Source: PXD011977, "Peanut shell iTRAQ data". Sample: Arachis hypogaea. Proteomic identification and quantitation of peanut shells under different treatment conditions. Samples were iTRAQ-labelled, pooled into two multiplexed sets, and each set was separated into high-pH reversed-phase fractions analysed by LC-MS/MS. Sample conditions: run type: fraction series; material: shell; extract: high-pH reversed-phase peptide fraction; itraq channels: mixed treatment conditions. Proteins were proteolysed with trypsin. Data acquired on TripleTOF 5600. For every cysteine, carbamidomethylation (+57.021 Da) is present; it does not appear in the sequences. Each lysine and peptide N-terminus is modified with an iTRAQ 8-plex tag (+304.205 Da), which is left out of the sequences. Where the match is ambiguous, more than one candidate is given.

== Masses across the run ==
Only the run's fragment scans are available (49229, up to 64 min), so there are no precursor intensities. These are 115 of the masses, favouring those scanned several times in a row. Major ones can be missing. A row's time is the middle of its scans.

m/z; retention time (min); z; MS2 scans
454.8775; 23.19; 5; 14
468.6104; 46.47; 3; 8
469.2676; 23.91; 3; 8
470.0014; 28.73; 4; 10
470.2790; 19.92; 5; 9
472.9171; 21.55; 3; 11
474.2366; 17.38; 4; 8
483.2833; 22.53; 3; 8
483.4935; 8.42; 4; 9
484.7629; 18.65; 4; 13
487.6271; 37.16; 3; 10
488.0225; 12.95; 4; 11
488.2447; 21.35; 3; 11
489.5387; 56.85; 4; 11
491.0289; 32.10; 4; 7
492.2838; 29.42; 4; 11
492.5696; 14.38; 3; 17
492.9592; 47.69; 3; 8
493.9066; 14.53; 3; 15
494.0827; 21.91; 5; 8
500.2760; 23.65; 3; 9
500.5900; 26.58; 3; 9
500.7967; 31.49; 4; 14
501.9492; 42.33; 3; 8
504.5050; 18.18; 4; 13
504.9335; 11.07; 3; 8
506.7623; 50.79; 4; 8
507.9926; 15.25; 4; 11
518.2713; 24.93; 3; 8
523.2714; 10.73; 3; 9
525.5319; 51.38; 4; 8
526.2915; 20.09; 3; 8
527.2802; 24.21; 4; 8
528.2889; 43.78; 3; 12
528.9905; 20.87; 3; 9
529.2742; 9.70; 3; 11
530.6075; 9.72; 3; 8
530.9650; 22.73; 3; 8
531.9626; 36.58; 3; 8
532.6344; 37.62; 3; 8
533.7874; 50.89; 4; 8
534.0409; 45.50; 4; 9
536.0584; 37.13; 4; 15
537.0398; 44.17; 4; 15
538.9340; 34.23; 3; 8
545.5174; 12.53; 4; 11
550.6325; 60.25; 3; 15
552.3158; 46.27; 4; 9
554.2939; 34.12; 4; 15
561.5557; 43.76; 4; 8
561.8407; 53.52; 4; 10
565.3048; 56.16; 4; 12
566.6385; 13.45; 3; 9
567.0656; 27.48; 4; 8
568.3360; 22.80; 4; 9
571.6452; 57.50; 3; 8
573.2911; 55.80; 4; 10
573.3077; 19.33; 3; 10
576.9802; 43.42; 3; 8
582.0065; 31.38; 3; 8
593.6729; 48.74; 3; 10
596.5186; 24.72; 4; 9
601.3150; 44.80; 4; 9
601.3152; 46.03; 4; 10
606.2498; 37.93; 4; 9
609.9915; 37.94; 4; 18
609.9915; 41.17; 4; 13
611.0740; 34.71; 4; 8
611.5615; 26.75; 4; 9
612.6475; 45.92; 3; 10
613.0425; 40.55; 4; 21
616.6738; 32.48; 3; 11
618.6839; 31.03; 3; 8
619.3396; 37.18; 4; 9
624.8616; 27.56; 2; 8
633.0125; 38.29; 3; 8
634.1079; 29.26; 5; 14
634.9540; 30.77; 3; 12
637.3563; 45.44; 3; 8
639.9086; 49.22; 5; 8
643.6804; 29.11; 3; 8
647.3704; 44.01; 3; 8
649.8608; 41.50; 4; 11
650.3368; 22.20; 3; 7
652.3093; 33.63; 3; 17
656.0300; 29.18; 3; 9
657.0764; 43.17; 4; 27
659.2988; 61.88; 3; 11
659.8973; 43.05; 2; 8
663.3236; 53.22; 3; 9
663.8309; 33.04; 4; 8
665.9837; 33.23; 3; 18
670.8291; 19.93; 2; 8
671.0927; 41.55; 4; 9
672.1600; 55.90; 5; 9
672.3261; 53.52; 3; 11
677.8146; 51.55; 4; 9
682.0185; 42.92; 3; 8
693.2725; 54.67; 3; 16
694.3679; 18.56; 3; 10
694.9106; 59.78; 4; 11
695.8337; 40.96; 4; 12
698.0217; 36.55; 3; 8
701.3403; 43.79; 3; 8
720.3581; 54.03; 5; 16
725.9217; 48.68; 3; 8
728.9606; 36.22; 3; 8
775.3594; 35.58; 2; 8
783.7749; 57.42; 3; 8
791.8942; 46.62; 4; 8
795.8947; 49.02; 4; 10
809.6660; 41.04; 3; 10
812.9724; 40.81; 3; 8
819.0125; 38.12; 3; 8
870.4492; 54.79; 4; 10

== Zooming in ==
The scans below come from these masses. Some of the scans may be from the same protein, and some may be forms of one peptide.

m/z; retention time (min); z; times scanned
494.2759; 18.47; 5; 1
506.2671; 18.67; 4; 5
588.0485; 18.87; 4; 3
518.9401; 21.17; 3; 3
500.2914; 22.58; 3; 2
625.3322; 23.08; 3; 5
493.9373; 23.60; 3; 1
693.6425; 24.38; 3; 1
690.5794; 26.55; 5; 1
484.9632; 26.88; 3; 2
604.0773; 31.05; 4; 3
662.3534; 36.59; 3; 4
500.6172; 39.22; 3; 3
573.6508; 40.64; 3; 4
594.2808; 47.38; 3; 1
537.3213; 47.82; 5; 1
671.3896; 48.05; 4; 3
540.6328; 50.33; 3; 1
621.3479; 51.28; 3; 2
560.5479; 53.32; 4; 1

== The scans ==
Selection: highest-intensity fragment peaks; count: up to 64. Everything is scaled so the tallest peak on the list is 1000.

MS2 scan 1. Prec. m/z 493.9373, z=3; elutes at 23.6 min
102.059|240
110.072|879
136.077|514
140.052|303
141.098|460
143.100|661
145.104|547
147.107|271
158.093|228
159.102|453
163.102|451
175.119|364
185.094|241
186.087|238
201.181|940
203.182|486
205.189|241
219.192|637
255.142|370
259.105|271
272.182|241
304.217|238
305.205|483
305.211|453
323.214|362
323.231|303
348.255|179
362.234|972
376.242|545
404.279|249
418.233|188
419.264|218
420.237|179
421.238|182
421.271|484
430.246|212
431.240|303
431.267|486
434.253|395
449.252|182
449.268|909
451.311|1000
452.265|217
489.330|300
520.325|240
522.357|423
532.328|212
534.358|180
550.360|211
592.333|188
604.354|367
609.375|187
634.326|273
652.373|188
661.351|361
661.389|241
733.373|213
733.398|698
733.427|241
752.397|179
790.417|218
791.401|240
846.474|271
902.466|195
Assignments: 362.23 b1 | 449.27 b2 | 431.27 b2-H2O | 421.27 a2 | 305.21 tag ion | 255.14 y2-NH3 | 175.12 y1 | 661.35 y5 | 102.06 immonium E | 158.09 y1-NH3 | 790.42 y6 | 532.33 y4 | 534.36 a3
Leading candidate: GSIQEEFLPR - 99%
From: ELYS-like domain-containing protein (Ahy_Scaffold1g107096, A0A444WUK4)

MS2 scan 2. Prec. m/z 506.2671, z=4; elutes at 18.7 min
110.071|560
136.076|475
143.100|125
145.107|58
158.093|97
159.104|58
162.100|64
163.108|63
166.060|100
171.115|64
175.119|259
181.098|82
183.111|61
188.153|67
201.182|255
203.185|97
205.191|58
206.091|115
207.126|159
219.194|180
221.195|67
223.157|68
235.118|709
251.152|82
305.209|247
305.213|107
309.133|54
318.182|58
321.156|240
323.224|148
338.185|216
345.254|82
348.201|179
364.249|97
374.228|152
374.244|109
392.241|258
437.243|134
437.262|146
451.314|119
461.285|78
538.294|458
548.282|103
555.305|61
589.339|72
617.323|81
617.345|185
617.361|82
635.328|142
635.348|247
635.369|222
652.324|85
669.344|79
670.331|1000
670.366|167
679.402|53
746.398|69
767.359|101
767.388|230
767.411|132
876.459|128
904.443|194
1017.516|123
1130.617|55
Assignments: 670.33 b3 | 235.12 internal PH | 110.07 immonium H | 136.08 immonium Y | 538.29 y4 | 175.12 y1 | 392.24 b1 | 635.35 y5 | 321.16 y2-NH3 | 767.39 b4 | 338.19 y2 | 904.44 b5 | 617.35 y5-H2O | 348.20 internal PHL | 207.13 internal PH-CO | 437.24 y3 | 876.46 a5 | 1017.52 b6 | 305.21 tag ion | 158.09 y1-NH3 | 364.25 a1 | 652.32 b3-H2O | 251.15 internal HL | 461.29 internal PHLI | 589.34 internal PHLIQ | 746.40 y6-H2O | 223.16 internal HL-CO | 555.31 b2 | 318.18 y5^2 | 1130.62 b7
Leading candidate: SYDPHLIQEPTVYR - 99%
From: Cyanate hydratase (CYN, A0A445C853)

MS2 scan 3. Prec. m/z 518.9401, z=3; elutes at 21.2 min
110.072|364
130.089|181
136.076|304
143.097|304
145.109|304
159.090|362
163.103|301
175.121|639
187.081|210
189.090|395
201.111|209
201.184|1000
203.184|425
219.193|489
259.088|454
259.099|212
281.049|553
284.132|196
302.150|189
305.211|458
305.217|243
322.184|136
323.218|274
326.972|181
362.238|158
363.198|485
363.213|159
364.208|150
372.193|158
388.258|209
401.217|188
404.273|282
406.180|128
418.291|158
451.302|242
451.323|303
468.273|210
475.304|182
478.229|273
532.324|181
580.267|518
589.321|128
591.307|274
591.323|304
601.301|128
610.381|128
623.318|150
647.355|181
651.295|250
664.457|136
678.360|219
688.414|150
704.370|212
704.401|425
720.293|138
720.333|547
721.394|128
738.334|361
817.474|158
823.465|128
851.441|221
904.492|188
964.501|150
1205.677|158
Assignments: 175.12 y1 | 720.33 b4-H2O | 580.27 b2 | 363.20 y3 | 305.21 tag ion | 704.40 y6 | 738.33 b4 | 591.31 y5 | 478.23 y4 | 651.30 b3 | 851.44 b5 | 904.49 y8 | 817.47 y7 | 623.32 a3 | 964.50 b6
Leading candidate: CDASLLLDSTR - 99%
From: Peroxidase (Ahy_B01g055920, A0A445AXH1)

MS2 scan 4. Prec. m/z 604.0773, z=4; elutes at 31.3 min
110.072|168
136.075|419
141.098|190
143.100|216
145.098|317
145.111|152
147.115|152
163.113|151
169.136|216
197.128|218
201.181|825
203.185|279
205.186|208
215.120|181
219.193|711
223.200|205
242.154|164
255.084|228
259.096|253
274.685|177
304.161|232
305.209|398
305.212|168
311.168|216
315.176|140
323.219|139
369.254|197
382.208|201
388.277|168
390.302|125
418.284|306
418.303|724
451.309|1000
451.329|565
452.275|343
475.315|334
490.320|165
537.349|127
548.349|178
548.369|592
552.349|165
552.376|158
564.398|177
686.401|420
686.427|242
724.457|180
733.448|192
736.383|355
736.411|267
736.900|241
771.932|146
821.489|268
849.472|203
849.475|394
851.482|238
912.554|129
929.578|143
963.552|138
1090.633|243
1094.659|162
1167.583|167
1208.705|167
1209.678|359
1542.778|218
Assignments: 451.31 y1 | 305.21 tag ion | 1209.68 b5 | 736.41 b7^2 | 736.90 b7^2 13C | 1542.78 b8 | 369.25 b1^2 | 724.46 y4 | 490.32 b3^2 | 1094.66 b4 | 552.38 y2 | 771.93 b8^2
Leading candidate: KLEDDFDAFTATK - 99%
From: UspA domain-containing protein (Ahy_A03g014862, A0A445DYS8)

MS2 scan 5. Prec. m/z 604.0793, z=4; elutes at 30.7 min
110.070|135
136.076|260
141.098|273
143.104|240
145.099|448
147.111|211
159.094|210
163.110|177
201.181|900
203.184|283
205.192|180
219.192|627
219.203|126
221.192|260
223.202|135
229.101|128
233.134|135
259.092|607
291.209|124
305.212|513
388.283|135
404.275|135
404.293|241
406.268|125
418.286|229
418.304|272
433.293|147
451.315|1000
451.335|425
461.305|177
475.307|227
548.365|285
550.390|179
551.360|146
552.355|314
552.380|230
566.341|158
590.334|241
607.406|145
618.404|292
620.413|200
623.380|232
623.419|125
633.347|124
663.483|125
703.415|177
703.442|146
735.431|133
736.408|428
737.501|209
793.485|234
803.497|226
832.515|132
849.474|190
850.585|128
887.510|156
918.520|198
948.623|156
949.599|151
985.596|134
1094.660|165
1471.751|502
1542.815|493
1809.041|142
Same precursor as scan 4. The peaks in common include that scan's b4, b7^2 and y1.
Assignments: 451.32 y1 | 305.21 tag ion | 1471.75 b7 | 1542.82 b8 | 736.41 b7^2 | 552.36 y2 | 737.50 b1 | 1094.66 b4 | 850.59 b2 | 623.42 y3
Leading candidate: KLEDDFDAFTATK - 99%
From: UspA domain-containing protein (Ahy_A03g014862, A0A445DYS8)

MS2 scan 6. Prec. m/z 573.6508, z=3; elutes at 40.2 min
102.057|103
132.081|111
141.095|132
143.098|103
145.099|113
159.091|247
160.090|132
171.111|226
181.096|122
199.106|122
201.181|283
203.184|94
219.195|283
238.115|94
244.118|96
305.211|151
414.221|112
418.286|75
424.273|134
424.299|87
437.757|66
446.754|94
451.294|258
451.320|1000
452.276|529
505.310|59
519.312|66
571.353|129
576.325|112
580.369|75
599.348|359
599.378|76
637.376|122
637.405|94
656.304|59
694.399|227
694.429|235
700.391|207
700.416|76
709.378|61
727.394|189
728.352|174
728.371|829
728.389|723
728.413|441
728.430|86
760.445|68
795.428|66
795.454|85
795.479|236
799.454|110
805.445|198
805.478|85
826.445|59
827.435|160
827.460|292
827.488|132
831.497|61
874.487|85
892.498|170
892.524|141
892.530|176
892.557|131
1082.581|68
Assignments: 451.32 y1 | 728.39 b3 | 452.28 b1 | 599.35 b2 | 827.46 b4 | 159.09 immonium W | 795.48 y4 | 694.43 y3 | 171.11 internal PT-CO | 700.39 a3 | 305.21 tag ion | 892.52 y5 | 424.27 a1 | 571.35 a2 | 199.11 internal PT | 181.10 internal PT-H2O | 799.45 a4 | 102.06 immonium E | 446.75 y5^2 | 637.41 y2 | 874.49 y5-H2O | 1082.58 b7 | 437.76 y5-H2O^2
Leading candidate: FFEVPTGWK - 99%
From: phosphoglucomutase (alpha-D-glucose-1,6-bisphosphate-dependent) (DS421_19g675230, A0A6B9VF09)

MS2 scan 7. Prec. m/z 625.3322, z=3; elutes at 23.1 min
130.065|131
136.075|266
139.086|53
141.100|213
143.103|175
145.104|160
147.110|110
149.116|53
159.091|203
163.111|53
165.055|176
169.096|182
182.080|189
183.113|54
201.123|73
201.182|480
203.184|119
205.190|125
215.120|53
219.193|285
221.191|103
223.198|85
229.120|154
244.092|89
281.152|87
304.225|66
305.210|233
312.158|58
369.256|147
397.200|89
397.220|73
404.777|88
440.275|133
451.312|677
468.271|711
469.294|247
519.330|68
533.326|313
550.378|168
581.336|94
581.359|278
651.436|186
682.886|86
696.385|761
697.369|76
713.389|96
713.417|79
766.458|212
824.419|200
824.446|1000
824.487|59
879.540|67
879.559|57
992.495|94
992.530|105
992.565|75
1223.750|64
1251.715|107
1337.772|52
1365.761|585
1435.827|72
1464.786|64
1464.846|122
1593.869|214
Assignments: 1365.76 b6 | 533.33 b4^2 | 136.08 immonium Y | 469.29 b3^2 | 305.21 tag ion | 1593.87 b8 | 159.09 immonium W | 182.08 y1 | 369.26 b1^2 | 1464.85 b7 | 1251.72 b5 | 404.78 b2^2 | 281.15 y2 | 1337.77 a6
Leading candidate: KAEQWNVEVY - 99%
From: Ferredoxin--NADP reductase, chloroplastic (Ahy_A01g003976, A0A445EUV7)
Another precursor seems to contribute: YLDQPALDTVK (3+, m/z 624.35): 451.31 y1 | 550.38 y2 | 581.36 b2 | 651.44 y3 | 696.39 b3 | 766.46 y4 | 824.45 b4 | 879.54 y5 | 992.53 b6

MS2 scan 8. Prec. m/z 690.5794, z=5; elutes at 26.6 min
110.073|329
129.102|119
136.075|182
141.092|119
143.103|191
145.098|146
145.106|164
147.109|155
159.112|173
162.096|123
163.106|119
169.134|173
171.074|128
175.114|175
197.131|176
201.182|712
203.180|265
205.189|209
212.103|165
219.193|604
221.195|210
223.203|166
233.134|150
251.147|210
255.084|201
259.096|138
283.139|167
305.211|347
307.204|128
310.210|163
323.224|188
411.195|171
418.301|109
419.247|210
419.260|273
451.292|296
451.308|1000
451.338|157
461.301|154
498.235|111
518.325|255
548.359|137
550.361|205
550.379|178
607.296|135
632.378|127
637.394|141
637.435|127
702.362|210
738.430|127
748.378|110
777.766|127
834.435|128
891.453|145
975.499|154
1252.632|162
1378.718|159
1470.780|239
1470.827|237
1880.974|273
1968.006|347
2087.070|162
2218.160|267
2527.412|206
Assignments: 451.31 y1 | 1968.01 b13 | 305.21 tag ion | 110.07 immonium H | 1880.97 b12 | 419.26 b1 | 2218.16 b15 | 518.33 b2 | 1470.83 b8 | 702.36 b14^3 | 2527.41 b18 | 550.38 y2 | 411.20 internal PNAQ | 283.14 internal PNA | 310.21 y3-H2O^2 | 2087.07 b14-H2O | 975.50 b13-H2O^2 | 891.45 b6 | 637.39 internal GFK | 834.44 b5 | 632.38 b3 | 637.44 y3 | 777.77 b16^3 | 498.24 internal PNAQS
Leading candidate: NVNSDGFKPNAQSHLLPVLATSVK - 99%
From: Aspartyl aminopeptidase (Ahy_B01g054211, A0A445ATI1)

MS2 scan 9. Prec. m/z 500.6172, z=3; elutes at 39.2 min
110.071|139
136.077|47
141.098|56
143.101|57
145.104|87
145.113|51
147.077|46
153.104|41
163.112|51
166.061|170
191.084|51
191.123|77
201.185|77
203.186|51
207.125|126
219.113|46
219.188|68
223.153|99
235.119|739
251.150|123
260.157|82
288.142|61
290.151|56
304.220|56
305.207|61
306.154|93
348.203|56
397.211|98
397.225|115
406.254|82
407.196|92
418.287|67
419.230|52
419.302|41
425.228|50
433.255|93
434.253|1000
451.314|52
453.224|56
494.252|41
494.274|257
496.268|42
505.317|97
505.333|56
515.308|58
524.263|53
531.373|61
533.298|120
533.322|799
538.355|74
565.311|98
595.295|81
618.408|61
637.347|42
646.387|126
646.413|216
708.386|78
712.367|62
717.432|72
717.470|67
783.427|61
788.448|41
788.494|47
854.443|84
Assignments: 434.25 b1 | 533.32 b2 | 235.12 internal PH | 494.27 y4 | 646.41 b3 | 110.07 immonium H | 207.13 internal PH-CO | 251.15 internal HL | 397.23 y3 | 223.15 internal HL-CO | 565.31 y5 | 306.15 internal APH | 854.44 y8 | 260.16 y2 | 406.25 a1 | 717.43 b4 | 712.37 y6 | 618.41 a3 | 783.43 y7 | 515.31 b2-H2O | 505.33 a2 | 348.20 internal PHL | 453.22 internal FAPH | 290.15 internal AAF | 419.23 y8-NH3^2 | 788.49 b5 | 219.11 internal AF | 147.08 y1
Leading candidate: EVLAAFAPHLQ - 99%
From: Nudix hydrolase 26 (DS421_19g662460, A0A6B9VE69)

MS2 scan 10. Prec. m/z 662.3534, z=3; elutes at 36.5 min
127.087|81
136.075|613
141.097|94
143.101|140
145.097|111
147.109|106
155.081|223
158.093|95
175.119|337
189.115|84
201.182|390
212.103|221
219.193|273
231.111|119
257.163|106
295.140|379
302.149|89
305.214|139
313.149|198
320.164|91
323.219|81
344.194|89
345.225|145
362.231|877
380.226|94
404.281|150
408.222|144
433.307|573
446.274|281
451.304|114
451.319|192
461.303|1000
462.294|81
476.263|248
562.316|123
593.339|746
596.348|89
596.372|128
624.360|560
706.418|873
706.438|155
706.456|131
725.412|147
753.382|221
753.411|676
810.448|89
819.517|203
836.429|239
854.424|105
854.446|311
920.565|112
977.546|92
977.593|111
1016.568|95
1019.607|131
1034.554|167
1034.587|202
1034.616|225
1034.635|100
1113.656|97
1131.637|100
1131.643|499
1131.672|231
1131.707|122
Assignments: 461.30 b2 | 362.23 b1 | 706.42 y6 | 593.34 y5 | 753.41 b4 | 136.08 immonium Y | 433.31 a2 | 624.36 b3 | 1131.64 y11 | 175.12 y1 | 854.45 b5 | 446.27 y4 | 836.43 b5-H2O | 155.08 internal PG | 212.10 internal PGG | 819.52 y7 | 1034.59 y10 | 313.15 internal TPGG | 725.41 a4 | 345.23 y3 | 305.21 tag ion | 596.37 a3 | 920.57 y8 | 977.59 y9 | 257.16 y2-NH3 | 1113.66 y11-H2O | 1016.57 y10-H2O | 158.09 y1-NH3 | 320.16 internal FTA | 302.15 internal FTA-H2O | 127.09 internal PG-CO
Leading candidate: GVYETPGGTILFTAVR - 99%
From: argininosuccinate synthase (Ahy_B04g071220, A0A444ZK96)

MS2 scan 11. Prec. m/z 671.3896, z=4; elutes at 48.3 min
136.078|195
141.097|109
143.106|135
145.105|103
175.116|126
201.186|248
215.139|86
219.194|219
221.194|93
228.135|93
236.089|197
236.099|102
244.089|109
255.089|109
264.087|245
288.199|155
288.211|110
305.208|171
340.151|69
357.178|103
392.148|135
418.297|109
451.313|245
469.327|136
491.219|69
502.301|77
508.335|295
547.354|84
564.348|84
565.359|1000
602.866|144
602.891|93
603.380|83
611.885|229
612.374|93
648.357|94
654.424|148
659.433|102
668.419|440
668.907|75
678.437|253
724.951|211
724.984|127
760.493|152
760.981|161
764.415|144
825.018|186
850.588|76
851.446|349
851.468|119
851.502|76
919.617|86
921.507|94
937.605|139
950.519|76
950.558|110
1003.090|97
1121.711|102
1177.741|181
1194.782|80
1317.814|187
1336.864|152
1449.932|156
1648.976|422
Assignments: 565.36 y3 | 668.42 b7^2 | 1648.98 b10 | 508.34 y2 | 678.44 y4 | 451.31 y1 | 611.89 b6^2 | 1317.81 b7-H2O | 825.02 b10^2 | 305.21 tag ion | 760.49 b9^2 | 937.61 b3 | 469.33 b3^2 | 724.98 b8^2 | 244.09 internal NE | 357.18 internal ELN | 659.43 b7-H2O^2 | 1121.71 b5 | 1003.09 b13^2 | 921.51 y6 | 228.14 internal LN | 602.89 b6-H2O^2 | 215.14 internal TL | 919.62 b3-H2O | 547.35 y3-H2O | 603.38 b6-NH3^2 | 850.59 b2
Leading candidate: KLSPSTLLAELNEIGGK - 99%
From: argininosuccinate synthase (Ahy_B04g071220, A0A444ZK96)

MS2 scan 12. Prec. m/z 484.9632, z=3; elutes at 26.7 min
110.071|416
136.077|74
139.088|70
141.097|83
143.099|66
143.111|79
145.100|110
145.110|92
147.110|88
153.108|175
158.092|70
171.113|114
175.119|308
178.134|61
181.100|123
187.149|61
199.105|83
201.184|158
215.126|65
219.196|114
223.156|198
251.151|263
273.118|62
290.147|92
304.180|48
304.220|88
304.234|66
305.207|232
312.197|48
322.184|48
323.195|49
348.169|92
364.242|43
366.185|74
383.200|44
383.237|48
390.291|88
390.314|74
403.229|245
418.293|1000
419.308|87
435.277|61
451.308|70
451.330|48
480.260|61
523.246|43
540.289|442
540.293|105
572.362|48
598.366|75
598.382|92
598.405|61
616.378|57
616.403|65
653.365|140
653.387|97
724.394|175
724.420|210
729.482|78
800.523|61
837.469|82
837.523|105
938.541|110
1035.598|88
Assignments: 418.29 b1 | 540.29 y4 | 110.07 immonium H | 175.12 y1 | 251.15 internal IH | 403.23 y3 | 305.21 tag ion | 724.42 y6 | 223.16 internal IH-CO | 653.37 y5 | 181.10 internal PT-H2O | 171.11 internal PT-CO | 938.54 y8 | 598.38 b3-H2O | 290.15 y2 | 1035.60 y9 | 199.11 internal PT | 729.48 b4 | 158.09 y1-NH3 | 616.40 b3 | 273.12 y2-NH3 | 435.28 internal LAIH | 800.52 b5 | 322.18 internal AIH | 312.20 internal PTL
Leading candidate: IPTLAIHLDR - 99%
From: Aspartyl aminopeptidase (Ahy_B01g054211, A0A445ATI1)

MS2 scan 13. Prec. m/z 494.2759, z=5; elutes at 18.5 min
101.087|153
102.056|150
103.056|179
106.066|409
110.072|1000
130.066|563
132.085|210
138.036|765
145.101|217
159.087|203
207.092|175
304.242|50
Assignments: 110.07 immonium H | 102.06 y1-H2O
Leading candidate: GNTQLFQFLHPKTQVT - 60%
From: GPI transamidase component PIG-T (Ahy_B09g095703, A0A444XGQ8), if the peptide is right

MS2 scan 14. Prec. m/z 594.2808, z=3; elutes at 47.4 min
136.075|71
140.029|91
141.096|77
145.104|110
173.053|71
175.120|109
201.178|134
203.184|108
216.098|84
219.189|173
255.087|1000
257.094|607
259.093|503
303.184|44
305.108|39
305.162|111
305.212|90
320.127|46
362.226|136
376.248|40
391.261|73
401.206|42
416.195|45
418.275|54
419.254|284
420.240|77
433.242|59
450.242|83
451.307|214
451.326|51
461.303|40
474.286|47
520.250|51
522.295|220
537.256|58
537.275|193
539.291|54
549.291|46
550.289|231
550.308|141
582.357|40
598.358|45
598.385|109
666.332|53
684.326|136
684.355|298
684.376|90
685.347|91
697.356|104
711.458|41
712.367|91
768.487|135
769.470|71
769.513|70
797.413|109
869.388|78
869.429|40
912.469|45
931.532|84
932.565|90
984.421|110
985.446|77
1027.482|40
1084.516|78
Assignments: 684.36 y5 | 419.25 b2 | 550.29 b3 | 522.30 a3 | 537.28 y4 | 362.23 b1 | 305.16 y2-NH3 | 984.42 b7 | 175.12 y1 | 797.41 y6 | 697.36 b4 | 685.35 y5 13C | 305.21 tag ion | 450.24 y3 | 1084.52 y9 | 391.26 a2 | 666.33 y5-H2O | 520.25 y4-NH3 | 320.13 internal FGD | 912.47 y7 | 869.43 b6 | 1027.48 y8
Leading candidate: GGMFGDDIFSQFR - 99%
From: J domain-containing protein (Ahy_A04g019210, A0A445DFI2)

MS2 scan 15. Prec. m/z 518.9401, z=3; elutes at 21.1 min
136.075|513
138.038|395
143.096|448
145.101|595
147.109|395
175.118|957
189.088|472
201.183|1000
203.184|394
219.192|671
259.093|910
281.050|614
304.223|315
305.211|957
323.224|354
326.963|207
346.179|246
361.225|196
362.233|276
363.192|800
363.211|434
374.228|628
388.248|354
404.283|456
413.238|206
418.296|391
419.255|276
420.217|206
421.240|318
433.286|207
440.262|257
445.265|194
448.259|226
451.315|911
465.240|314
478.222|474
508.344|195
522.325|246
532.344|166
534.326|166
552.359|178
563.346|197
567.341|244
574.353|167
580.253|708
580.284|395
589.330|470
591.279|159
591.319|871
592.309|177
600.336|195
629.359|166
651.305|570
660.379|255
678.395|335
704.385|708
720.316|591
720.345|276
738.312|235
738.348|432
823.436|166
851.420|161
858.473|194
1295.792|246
Same precursor as scan 3 and at about the same time. Recurring here: that scan's b3, b4, y1, y3, y4, y5 and y6.
Assignments: 305.21 tag ion | 175.12 y1 | 591.32 y5 | 363.19 y3 | 704.39 y6 | 720.32 b4-H2O | 651.31 b3 | 478.22 y4 | 738.35 b4 | 580.28 b2 | 465.24 b1 | 346.18 y3-NH3 | 851.42 b5
Leading candidate: CDASLLLDSTR - 99%
From: Peroxidase (Ahy_B01g055920, A0A445AXH1)

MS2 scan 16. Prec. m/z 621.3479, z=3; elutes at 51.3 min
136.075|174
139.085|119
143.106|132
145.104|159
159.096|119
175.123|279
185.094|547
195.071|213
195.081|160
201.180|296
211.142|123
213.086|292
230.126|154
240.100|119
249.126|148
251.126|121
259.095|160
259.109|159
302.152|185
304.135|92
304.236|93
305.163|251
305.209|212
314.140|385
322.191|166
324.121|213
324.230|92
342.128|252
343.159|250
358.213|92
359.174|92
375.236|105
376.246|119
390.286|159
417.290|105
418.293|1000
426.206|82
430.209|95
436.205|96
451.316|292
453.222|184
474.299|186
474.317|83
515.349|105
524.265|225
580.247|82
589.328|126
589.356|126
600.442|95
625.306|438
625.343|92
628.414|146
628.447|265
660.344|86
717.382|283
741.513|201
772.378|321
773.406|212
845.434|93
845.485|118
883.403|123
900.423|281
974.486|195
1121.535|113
Assignments: 418.29 b1 | 717.38 y7 | 175.12 y1 | 628.45 b3 | 343.16 internal GADV | 305.21 tag ion | 741.51 b4 | 974.49 y9 | 474.30 y4 | 390.29 a1 | 589.33 y5 | 1121.54 y10 | 515.35 b2 | 375.24 y3 | 600.44 a3 | 845.43 y8 | 324.23 internal PLL | 358.21 y3-NH3 | 660.34 y6
Leading candidate: IPLLFEQGADVVTR - 99%
From: DNA topoisomerase 6 subunit B (TOP6B, A0A445CGA7)

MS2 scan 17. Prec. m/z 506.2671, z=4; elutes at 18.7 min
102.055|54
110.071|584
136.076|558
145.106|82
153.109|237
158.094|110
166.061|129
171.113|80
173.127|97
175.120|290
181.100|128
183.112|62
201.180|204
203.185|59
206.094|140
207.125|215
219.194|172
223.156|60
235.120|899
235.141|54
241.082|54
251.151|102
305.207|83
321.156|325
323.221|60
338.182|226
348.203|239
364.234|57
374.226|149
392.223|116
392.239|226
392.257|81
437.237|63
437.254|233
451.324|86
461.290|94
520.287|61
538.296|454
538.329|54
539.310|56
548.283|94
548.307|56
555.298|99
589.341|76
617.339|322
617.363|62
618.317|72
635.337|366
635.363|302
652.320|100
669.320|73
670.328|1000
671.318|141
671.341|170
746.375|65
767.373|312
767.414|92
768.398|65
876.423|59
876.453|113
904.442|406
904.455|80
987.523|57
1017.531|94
The same precursor as scan 2 and at about the same time. The peaks in common include that scan's b4, b5, b6, y1, y2, y3, y4 and y5.
Assignments: 670.33 b3 | 235.12 internal PH | 110.07 immonium H | 136.08 immonium Y | 538.30 y4 | 904.44 b5 | 321.16 y2-NH3 | 617.34 y5-H2O | 767.37 b4 | 635.36 y5 | 175.12 y1 | 348.20 internal PHL | 437.25 y3 | 338.18 y2 | 392.24 b1 | 207.13 internal PH-CO | 671.34 b3 13C | 876.45 a5 | 158.09 y1-NH3 | 251.15 internal HL | 652.32 b3-H2O | 555.30 b2 | 461.29 internal PHLI | 1017.53 b6 | 305.21 tag ion | 589.34 internal PHLIQ | 618.32 y5-NH3 | 746.38 y6-H2O | 520.29 y4-H2O | 223.16 internal HL-CO | 987.52 y8-H2O | 364.23 internal HLI | 102.06 immonium E
Leading candidate: SYDPHLIQEPTVYR - 99%
From: Cyanate hydratase (CYN, A0A445C853)

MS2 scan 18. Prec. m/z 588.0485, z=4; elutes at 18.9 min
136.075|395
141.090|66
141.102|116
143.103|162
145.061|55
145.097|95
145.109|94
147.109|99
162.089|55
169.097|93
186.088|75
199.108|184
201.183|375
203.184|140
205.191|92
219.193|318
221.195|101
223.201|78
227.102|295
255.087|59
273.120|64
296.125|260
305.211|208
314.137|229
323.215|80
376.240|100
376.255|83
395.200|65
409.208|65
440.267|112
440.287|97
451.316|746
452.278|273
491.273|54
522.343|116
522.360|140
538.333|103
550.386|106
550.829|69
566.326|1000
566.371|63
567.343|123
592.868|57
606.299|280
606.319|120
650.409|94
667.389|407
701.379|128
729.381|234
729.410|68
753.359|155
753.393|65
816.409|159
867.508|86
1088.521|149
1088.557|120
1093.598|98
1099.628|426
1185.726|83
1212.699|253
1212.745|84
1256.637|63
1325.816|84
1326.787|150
Assignments: 566.33 b2 | 451.32 y1 | 667.39 y3 | 136.08 immonium Y | 452.28 b1 | 296.13 internal PES-H2O | 729.38 b3 | 314.14 internal PES | 305.21 tag ion | 816.41 b4 | 1088.52 b7 | 701.38 a3 | 538.33 a2 | 1093.60 y7 | 867.51 y5 | 273.12 internal SGQ | 1256.64 b9
Leading candidate: FNYSSGQPAPESITDK - 99%
From: phosphoglucomutase (alpha-D-glucose-1,6-bisphosphate-dependent) (DS421_19g675230, A0A6B9VF09)

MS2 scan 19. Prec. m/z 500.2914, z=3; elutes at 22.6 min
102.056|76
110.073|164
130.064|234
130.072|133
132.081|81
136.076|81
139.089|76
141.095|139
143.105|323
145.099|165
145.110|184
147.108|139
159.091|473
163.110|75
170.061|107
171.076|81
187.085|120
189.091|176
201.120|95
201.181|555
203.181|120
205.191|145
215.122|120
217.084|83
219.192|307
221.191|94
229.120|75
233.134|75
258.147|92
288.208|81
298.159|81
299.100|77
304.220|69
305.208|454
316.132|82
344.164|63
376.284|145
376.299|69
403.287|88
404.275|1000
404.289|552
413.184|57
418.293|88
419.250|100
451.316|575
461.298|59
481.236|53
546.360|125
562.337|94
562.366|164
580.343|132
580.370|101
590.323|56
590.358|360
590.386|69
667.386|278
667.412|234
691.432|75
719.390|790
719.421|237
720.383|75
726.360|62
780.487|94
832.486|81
Assignments: 404.28 b1 | 719.39 b3 | 451.32 y1 | 159.09 immonium W | 305.21 tag ion | 590.36 b2 | 667.39 y3 | 562.37 a2 | 376.28 a1 | 580.37 y2 | 780.49 y4 | 562.34 y2-H2O | 832.49 b4 | 102.06 immonium E | 691.43 a3 | 720.38 b3 13C
Leading candidate: VWEISEK - 99%
From: NADPH-protochlorophyllide oxidoreductase (Ahy_B03g066384, A0A445A3V0)

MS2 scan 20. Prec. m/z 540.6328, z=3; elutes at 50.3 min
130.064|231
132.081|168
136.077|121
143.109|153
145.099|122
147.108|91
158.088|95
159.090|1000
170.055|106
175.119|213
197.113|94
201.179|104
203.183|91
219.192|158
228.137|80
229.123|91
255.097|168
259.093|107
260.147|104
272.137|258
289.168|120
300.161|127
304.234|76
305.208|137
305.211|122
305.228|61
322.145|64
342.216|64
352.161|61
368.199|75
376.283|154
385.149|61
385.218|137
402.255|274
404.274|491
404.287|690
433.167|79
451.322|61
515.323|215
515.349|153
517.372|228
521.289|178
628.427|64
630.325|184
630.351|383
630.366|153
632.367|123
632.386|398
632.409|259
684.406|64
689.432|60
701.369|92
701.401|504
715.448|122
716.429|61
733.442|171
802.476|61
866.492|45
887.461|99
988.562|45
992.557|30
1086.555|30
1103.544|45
Assignments: 159.09 immonium W | 404.29 b1 | 701.40 y6 | 632.39 b3 | 630.35 y5 | 402.26 y3 | 272.14 y2-NH3 | 517.37 b2 | 515.32 y4 | 175.12 y1 | 733.44 b4 | 376.28 a1 | 385.22 y3-NH3 | 300.16 internal ADI | 305.21 tag ion | 715.45 b4-H2O | 289.17 y2 | 887.46 y7 | 158.09 y1-NH3 | 229.12 internal IN(deam) | 228.14 internal IN | 716.43 b4-NH3 | 1103.54 y9 | 1086.56 y9-NH3
Leading candidate: VIN(deam)TWADIINR - 99%
From: Photosystem II protein D1 (psbA, A0A191UJ53)

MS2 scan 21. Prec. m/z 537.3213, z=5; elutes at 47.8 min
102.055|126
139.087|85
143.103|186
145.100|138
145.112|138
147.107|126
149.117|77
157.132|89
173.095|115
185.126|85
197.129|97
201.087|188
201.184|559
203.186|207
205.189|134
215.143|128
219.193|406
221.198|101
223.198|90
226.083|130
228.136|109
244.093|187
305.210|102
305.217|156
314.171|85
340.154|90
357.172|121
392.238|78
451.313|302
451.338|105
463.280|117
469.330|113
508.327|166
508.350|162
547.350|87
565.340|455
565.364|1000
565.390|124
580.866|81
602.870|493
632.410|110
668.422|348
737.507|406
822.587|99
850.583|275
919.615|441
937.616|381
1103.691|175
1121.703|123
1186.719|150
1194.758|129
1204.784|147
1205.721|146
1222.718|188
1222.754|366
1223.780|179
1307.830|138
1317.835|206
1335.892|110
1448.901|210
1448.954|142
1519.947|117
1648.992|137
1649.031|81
Same neutral mass as scan 11, in a different charge state. Recurring here: scan 11's b2, b3, b3^2, b5, b7^2, b10, y1 and y3.
Assignments: 565.36 y3 | 602.87 b6-H2O^2 | 919.62 b3-H2O | 737.51 b1 | 937.62 b3 | 1222.75 b6 | 668.42 b7^2 | 451.31 y1 | 850.58 b2 | 1317.84 b7-H2O | 201.09 internal AE | 244.09 internal NE | 1103.69 b5-H2O | 508.35 y2 | 1204.78 b6-H2O | 1205.72 b6-NH3 | 1448.95 b8 | 1648.99 b10 | 226.08 internal NE-H2O | 1194.76 a6 | 102.06 immonium E | 1121.70 b5 | 357.17 internal ELN | 1519.95 b9 | 173.10 internal AE-CO | 469.33 b3^2 | 228.14 internal LN | 305.21 tag ion | 822.59 a2 | 157.13 internal LA-CO | 547.35 y3-H2O | 185.13 internal LA | 314.17 internal LAE
Leading candidate: KLSPSTLLAELNEIGGK - 99%
From: argininosuccinate synthase (Ahy_B04g071220, A0A444ZK96)

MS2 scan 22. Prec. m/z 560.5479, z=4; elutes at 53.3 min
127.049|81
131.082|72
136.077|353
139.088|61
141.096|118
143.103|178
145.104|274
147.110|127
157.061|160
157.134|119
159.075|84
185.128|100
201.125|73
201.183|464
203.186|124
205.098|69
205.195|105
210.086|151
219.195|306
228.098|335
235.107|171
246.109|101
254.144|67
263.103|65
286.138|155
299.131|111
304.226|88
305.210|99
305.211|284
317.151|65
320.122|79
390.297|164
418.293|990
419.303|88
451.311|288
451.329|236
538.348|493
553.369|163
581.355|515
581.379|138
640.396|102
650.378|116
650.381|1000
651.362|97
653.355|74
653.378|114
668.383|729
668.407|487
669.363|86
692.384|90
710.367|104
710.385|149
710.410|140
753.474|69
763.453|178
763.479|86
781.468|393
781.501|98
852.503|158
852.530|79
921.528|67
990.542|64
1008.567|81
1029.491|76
Assignments: 650.38 b3-H2O | 418.29 b1 | 668.38 b3 | 581.36 b2 | 538.35 y2 | 781.47 b4 | 136.08 immonium Y | 228.10 internal ASS-H2O | 451.31 y1 | 763.45 b4-H2O | 235.11 internal DF-CO | 390.30 a1 | 553.37 a2 | 852.50 b5 | 286.14 internal LGD | 710.41 y4 | 157.13 internal IA-CO | 653.38 y3 | 640.40 a3 | 246.11 internal ASS | 185.13 internal IA | 305.21 tag ion | 692.38 y4-H2O | 419.30 b1 13C | 159.08 internal AS | 1008.57 b7-H2O | 320.12 internal GDF | 1029.49 y7 | 201.13 internal SI | 131.08 internal AS-CO | 753.47 a4 | 205.10 internal FG | 921.53 b6-H2O | 263.10 internal DF
Leading candidate: LYSIASSALGDFGDSK - 99%
From: Ferredoxin--NADP reductase, chloroplastic (Ahy_A01g003976, A0A445EUV7)

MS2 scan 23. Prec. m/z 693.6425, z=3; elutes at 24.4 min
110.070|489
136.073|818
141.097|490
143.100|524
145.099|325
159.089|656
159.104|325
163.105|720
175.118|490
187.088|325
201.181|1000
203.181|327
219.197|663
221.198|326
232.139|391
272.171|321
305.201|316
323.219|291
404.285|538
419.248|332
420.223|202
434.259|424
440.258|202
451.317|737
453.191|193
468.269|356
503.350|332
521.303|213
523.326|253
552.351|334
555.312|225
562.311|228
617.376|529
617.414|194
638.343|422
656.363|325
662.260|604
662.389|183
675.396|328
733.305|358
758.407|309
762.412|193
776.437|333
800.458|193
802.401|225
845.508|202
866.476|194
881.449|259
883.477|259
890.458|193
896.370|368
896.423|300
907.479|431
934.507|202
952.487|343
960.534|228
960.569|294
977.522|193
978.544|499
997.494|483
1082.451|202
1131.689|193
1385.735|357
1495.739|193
Assignments: 136.07 immonium Y | 159.09 immonium W | 662.26 y6 | 175.12 y1 | 638.34 b3-H2O | 232.14 y2 | 896.37 y8 | 733.31 y7 | 468.27 b1 | 656.36 b3 | 883.48 b5 | 555.31 b2 | 1082.45 y9
Leading candidate: YSTVQNWYAGDEEGR - 99%
From: Uncharacterized protein (Ahy_A06g030077, A0A445CV56)

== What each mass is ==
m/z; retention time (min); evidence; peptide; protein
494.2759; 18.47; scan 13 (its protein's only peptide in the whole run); GNTQLFQFLHPKTQVT (uncertain); GPI transamidase component PIG-T (A0A444XGQ8), if the peptide is right (rests on one peptide)
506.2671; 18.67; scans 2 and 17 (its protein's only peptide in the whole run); SYDPHLIQEPTVYR; CYN (rests on one peptide)
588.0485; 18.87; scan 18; FNYSSGQPAPESITDK; phosphoglucomutase (alpha-D-glucose-1,6-bisphosphate-dependent) (A0A6B9VF09)
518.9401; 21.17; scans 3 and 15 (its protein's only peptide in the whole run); CDASLLLDSTR; Peroxidase (A0A445AXH1) (rests on one peptide)
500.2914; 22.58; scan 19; VWEISEK; NADPH-protochlorophyllide oxidoreductase (A0A445A3V0)
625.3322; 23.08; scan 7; KAEQWNVEVY; Ferredoxin--NADP reductase, chloroplastic (A0A445EUV7)
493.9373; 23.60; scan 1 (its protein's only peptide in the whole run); GSIQEEFLPR; ELYS-like domain-containing protein (A0A444WUK4) (rests on one peptide)
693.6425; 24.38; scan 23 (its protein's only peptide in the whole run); YSTVQNWYAGDEEGR; Uncharacterized protein (A0A445CV56) (rests on one peptide)
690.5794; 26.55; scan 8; NVNSDGFKPNAQSHLLPVLATSVK; Aspartyl aminopeptidase (A0A445ATI1)
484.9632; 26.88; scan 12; IPTLAIHLDR; Aspartyl aminopeptidase (A0A445ATI1)
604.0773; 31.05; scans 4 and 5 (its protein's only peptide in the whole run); KLEDDFDAFTATK; UspA domain-containing protein (A0A445DYS8) (rests on one peptide)
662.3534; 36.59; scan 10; GVYETPGGTILFTAVR; argininosuccinate synthase (A0A444ZK96)
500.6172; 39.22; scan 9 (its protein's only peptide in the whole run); EVLAAFAPHLQ; Nudix hydrolase 26 (A0A6B9VE69) (rests on one peptide)
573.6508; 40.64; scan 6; FFEVPTGWK; phosphoglucomutase (alpha-D-glucose-1,6-bisphosphate-dependent) (A0A6B9VF09)
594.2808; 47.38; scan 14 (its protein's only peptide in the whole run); GGMFGDDIFSQFR; J domain-containing protein (A0A445DFI2) (rests on one peptide)
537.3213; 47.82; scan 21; KLSPSTLLAELNEIGGK; argininosuccinate synthase (A0A444ZK96)
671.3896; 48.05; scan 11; KLSPSTLLAELNEIGGK; argininosuccinate synthase (A0A444ZK96)
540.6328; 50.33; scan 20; VIN(deam)TWADIINR; psbA
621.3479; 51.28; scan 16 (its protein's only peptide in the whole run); IPLLFEQGADVVTR; TOP6B (rests on one peptide)
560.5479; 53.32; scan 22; LYSIASSALGDFGDSK; Ferredoxin--NADP reductase, chloroplastic (A0A445EUV7)

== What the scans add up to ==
- Scans 6 and 18: 2 peptides of phosphoglucomutase (alpha-D-glucose-1,6-bisphosphate-dependent) (DS421_19g675230, A0A6B9VF09). These scans cover residues 200-215 and 414-422 of its 628 residues.
- Scans 7 and 22: 2 peptides of Ferredoxin--NADP reductase, chloroplastic (Ahy_A01g003976, A0A445EUV7). These scans cover residues 143-158 and 354-363 of its 363 residues.
- Scans 8 and 12: 2 peptides of Aspartyl aminopeptidase (Ahy_B01g054211, A0A445ATI1). These scans cover residues 160-193 of its 484 residues.
- Scans 10, 11 and 21: 2 peptides of argininosuccinate synthase (Ahy_B04g071220, A0A444ZK96). These scans cover residues 321-337 and 357-372 of its 486 residues.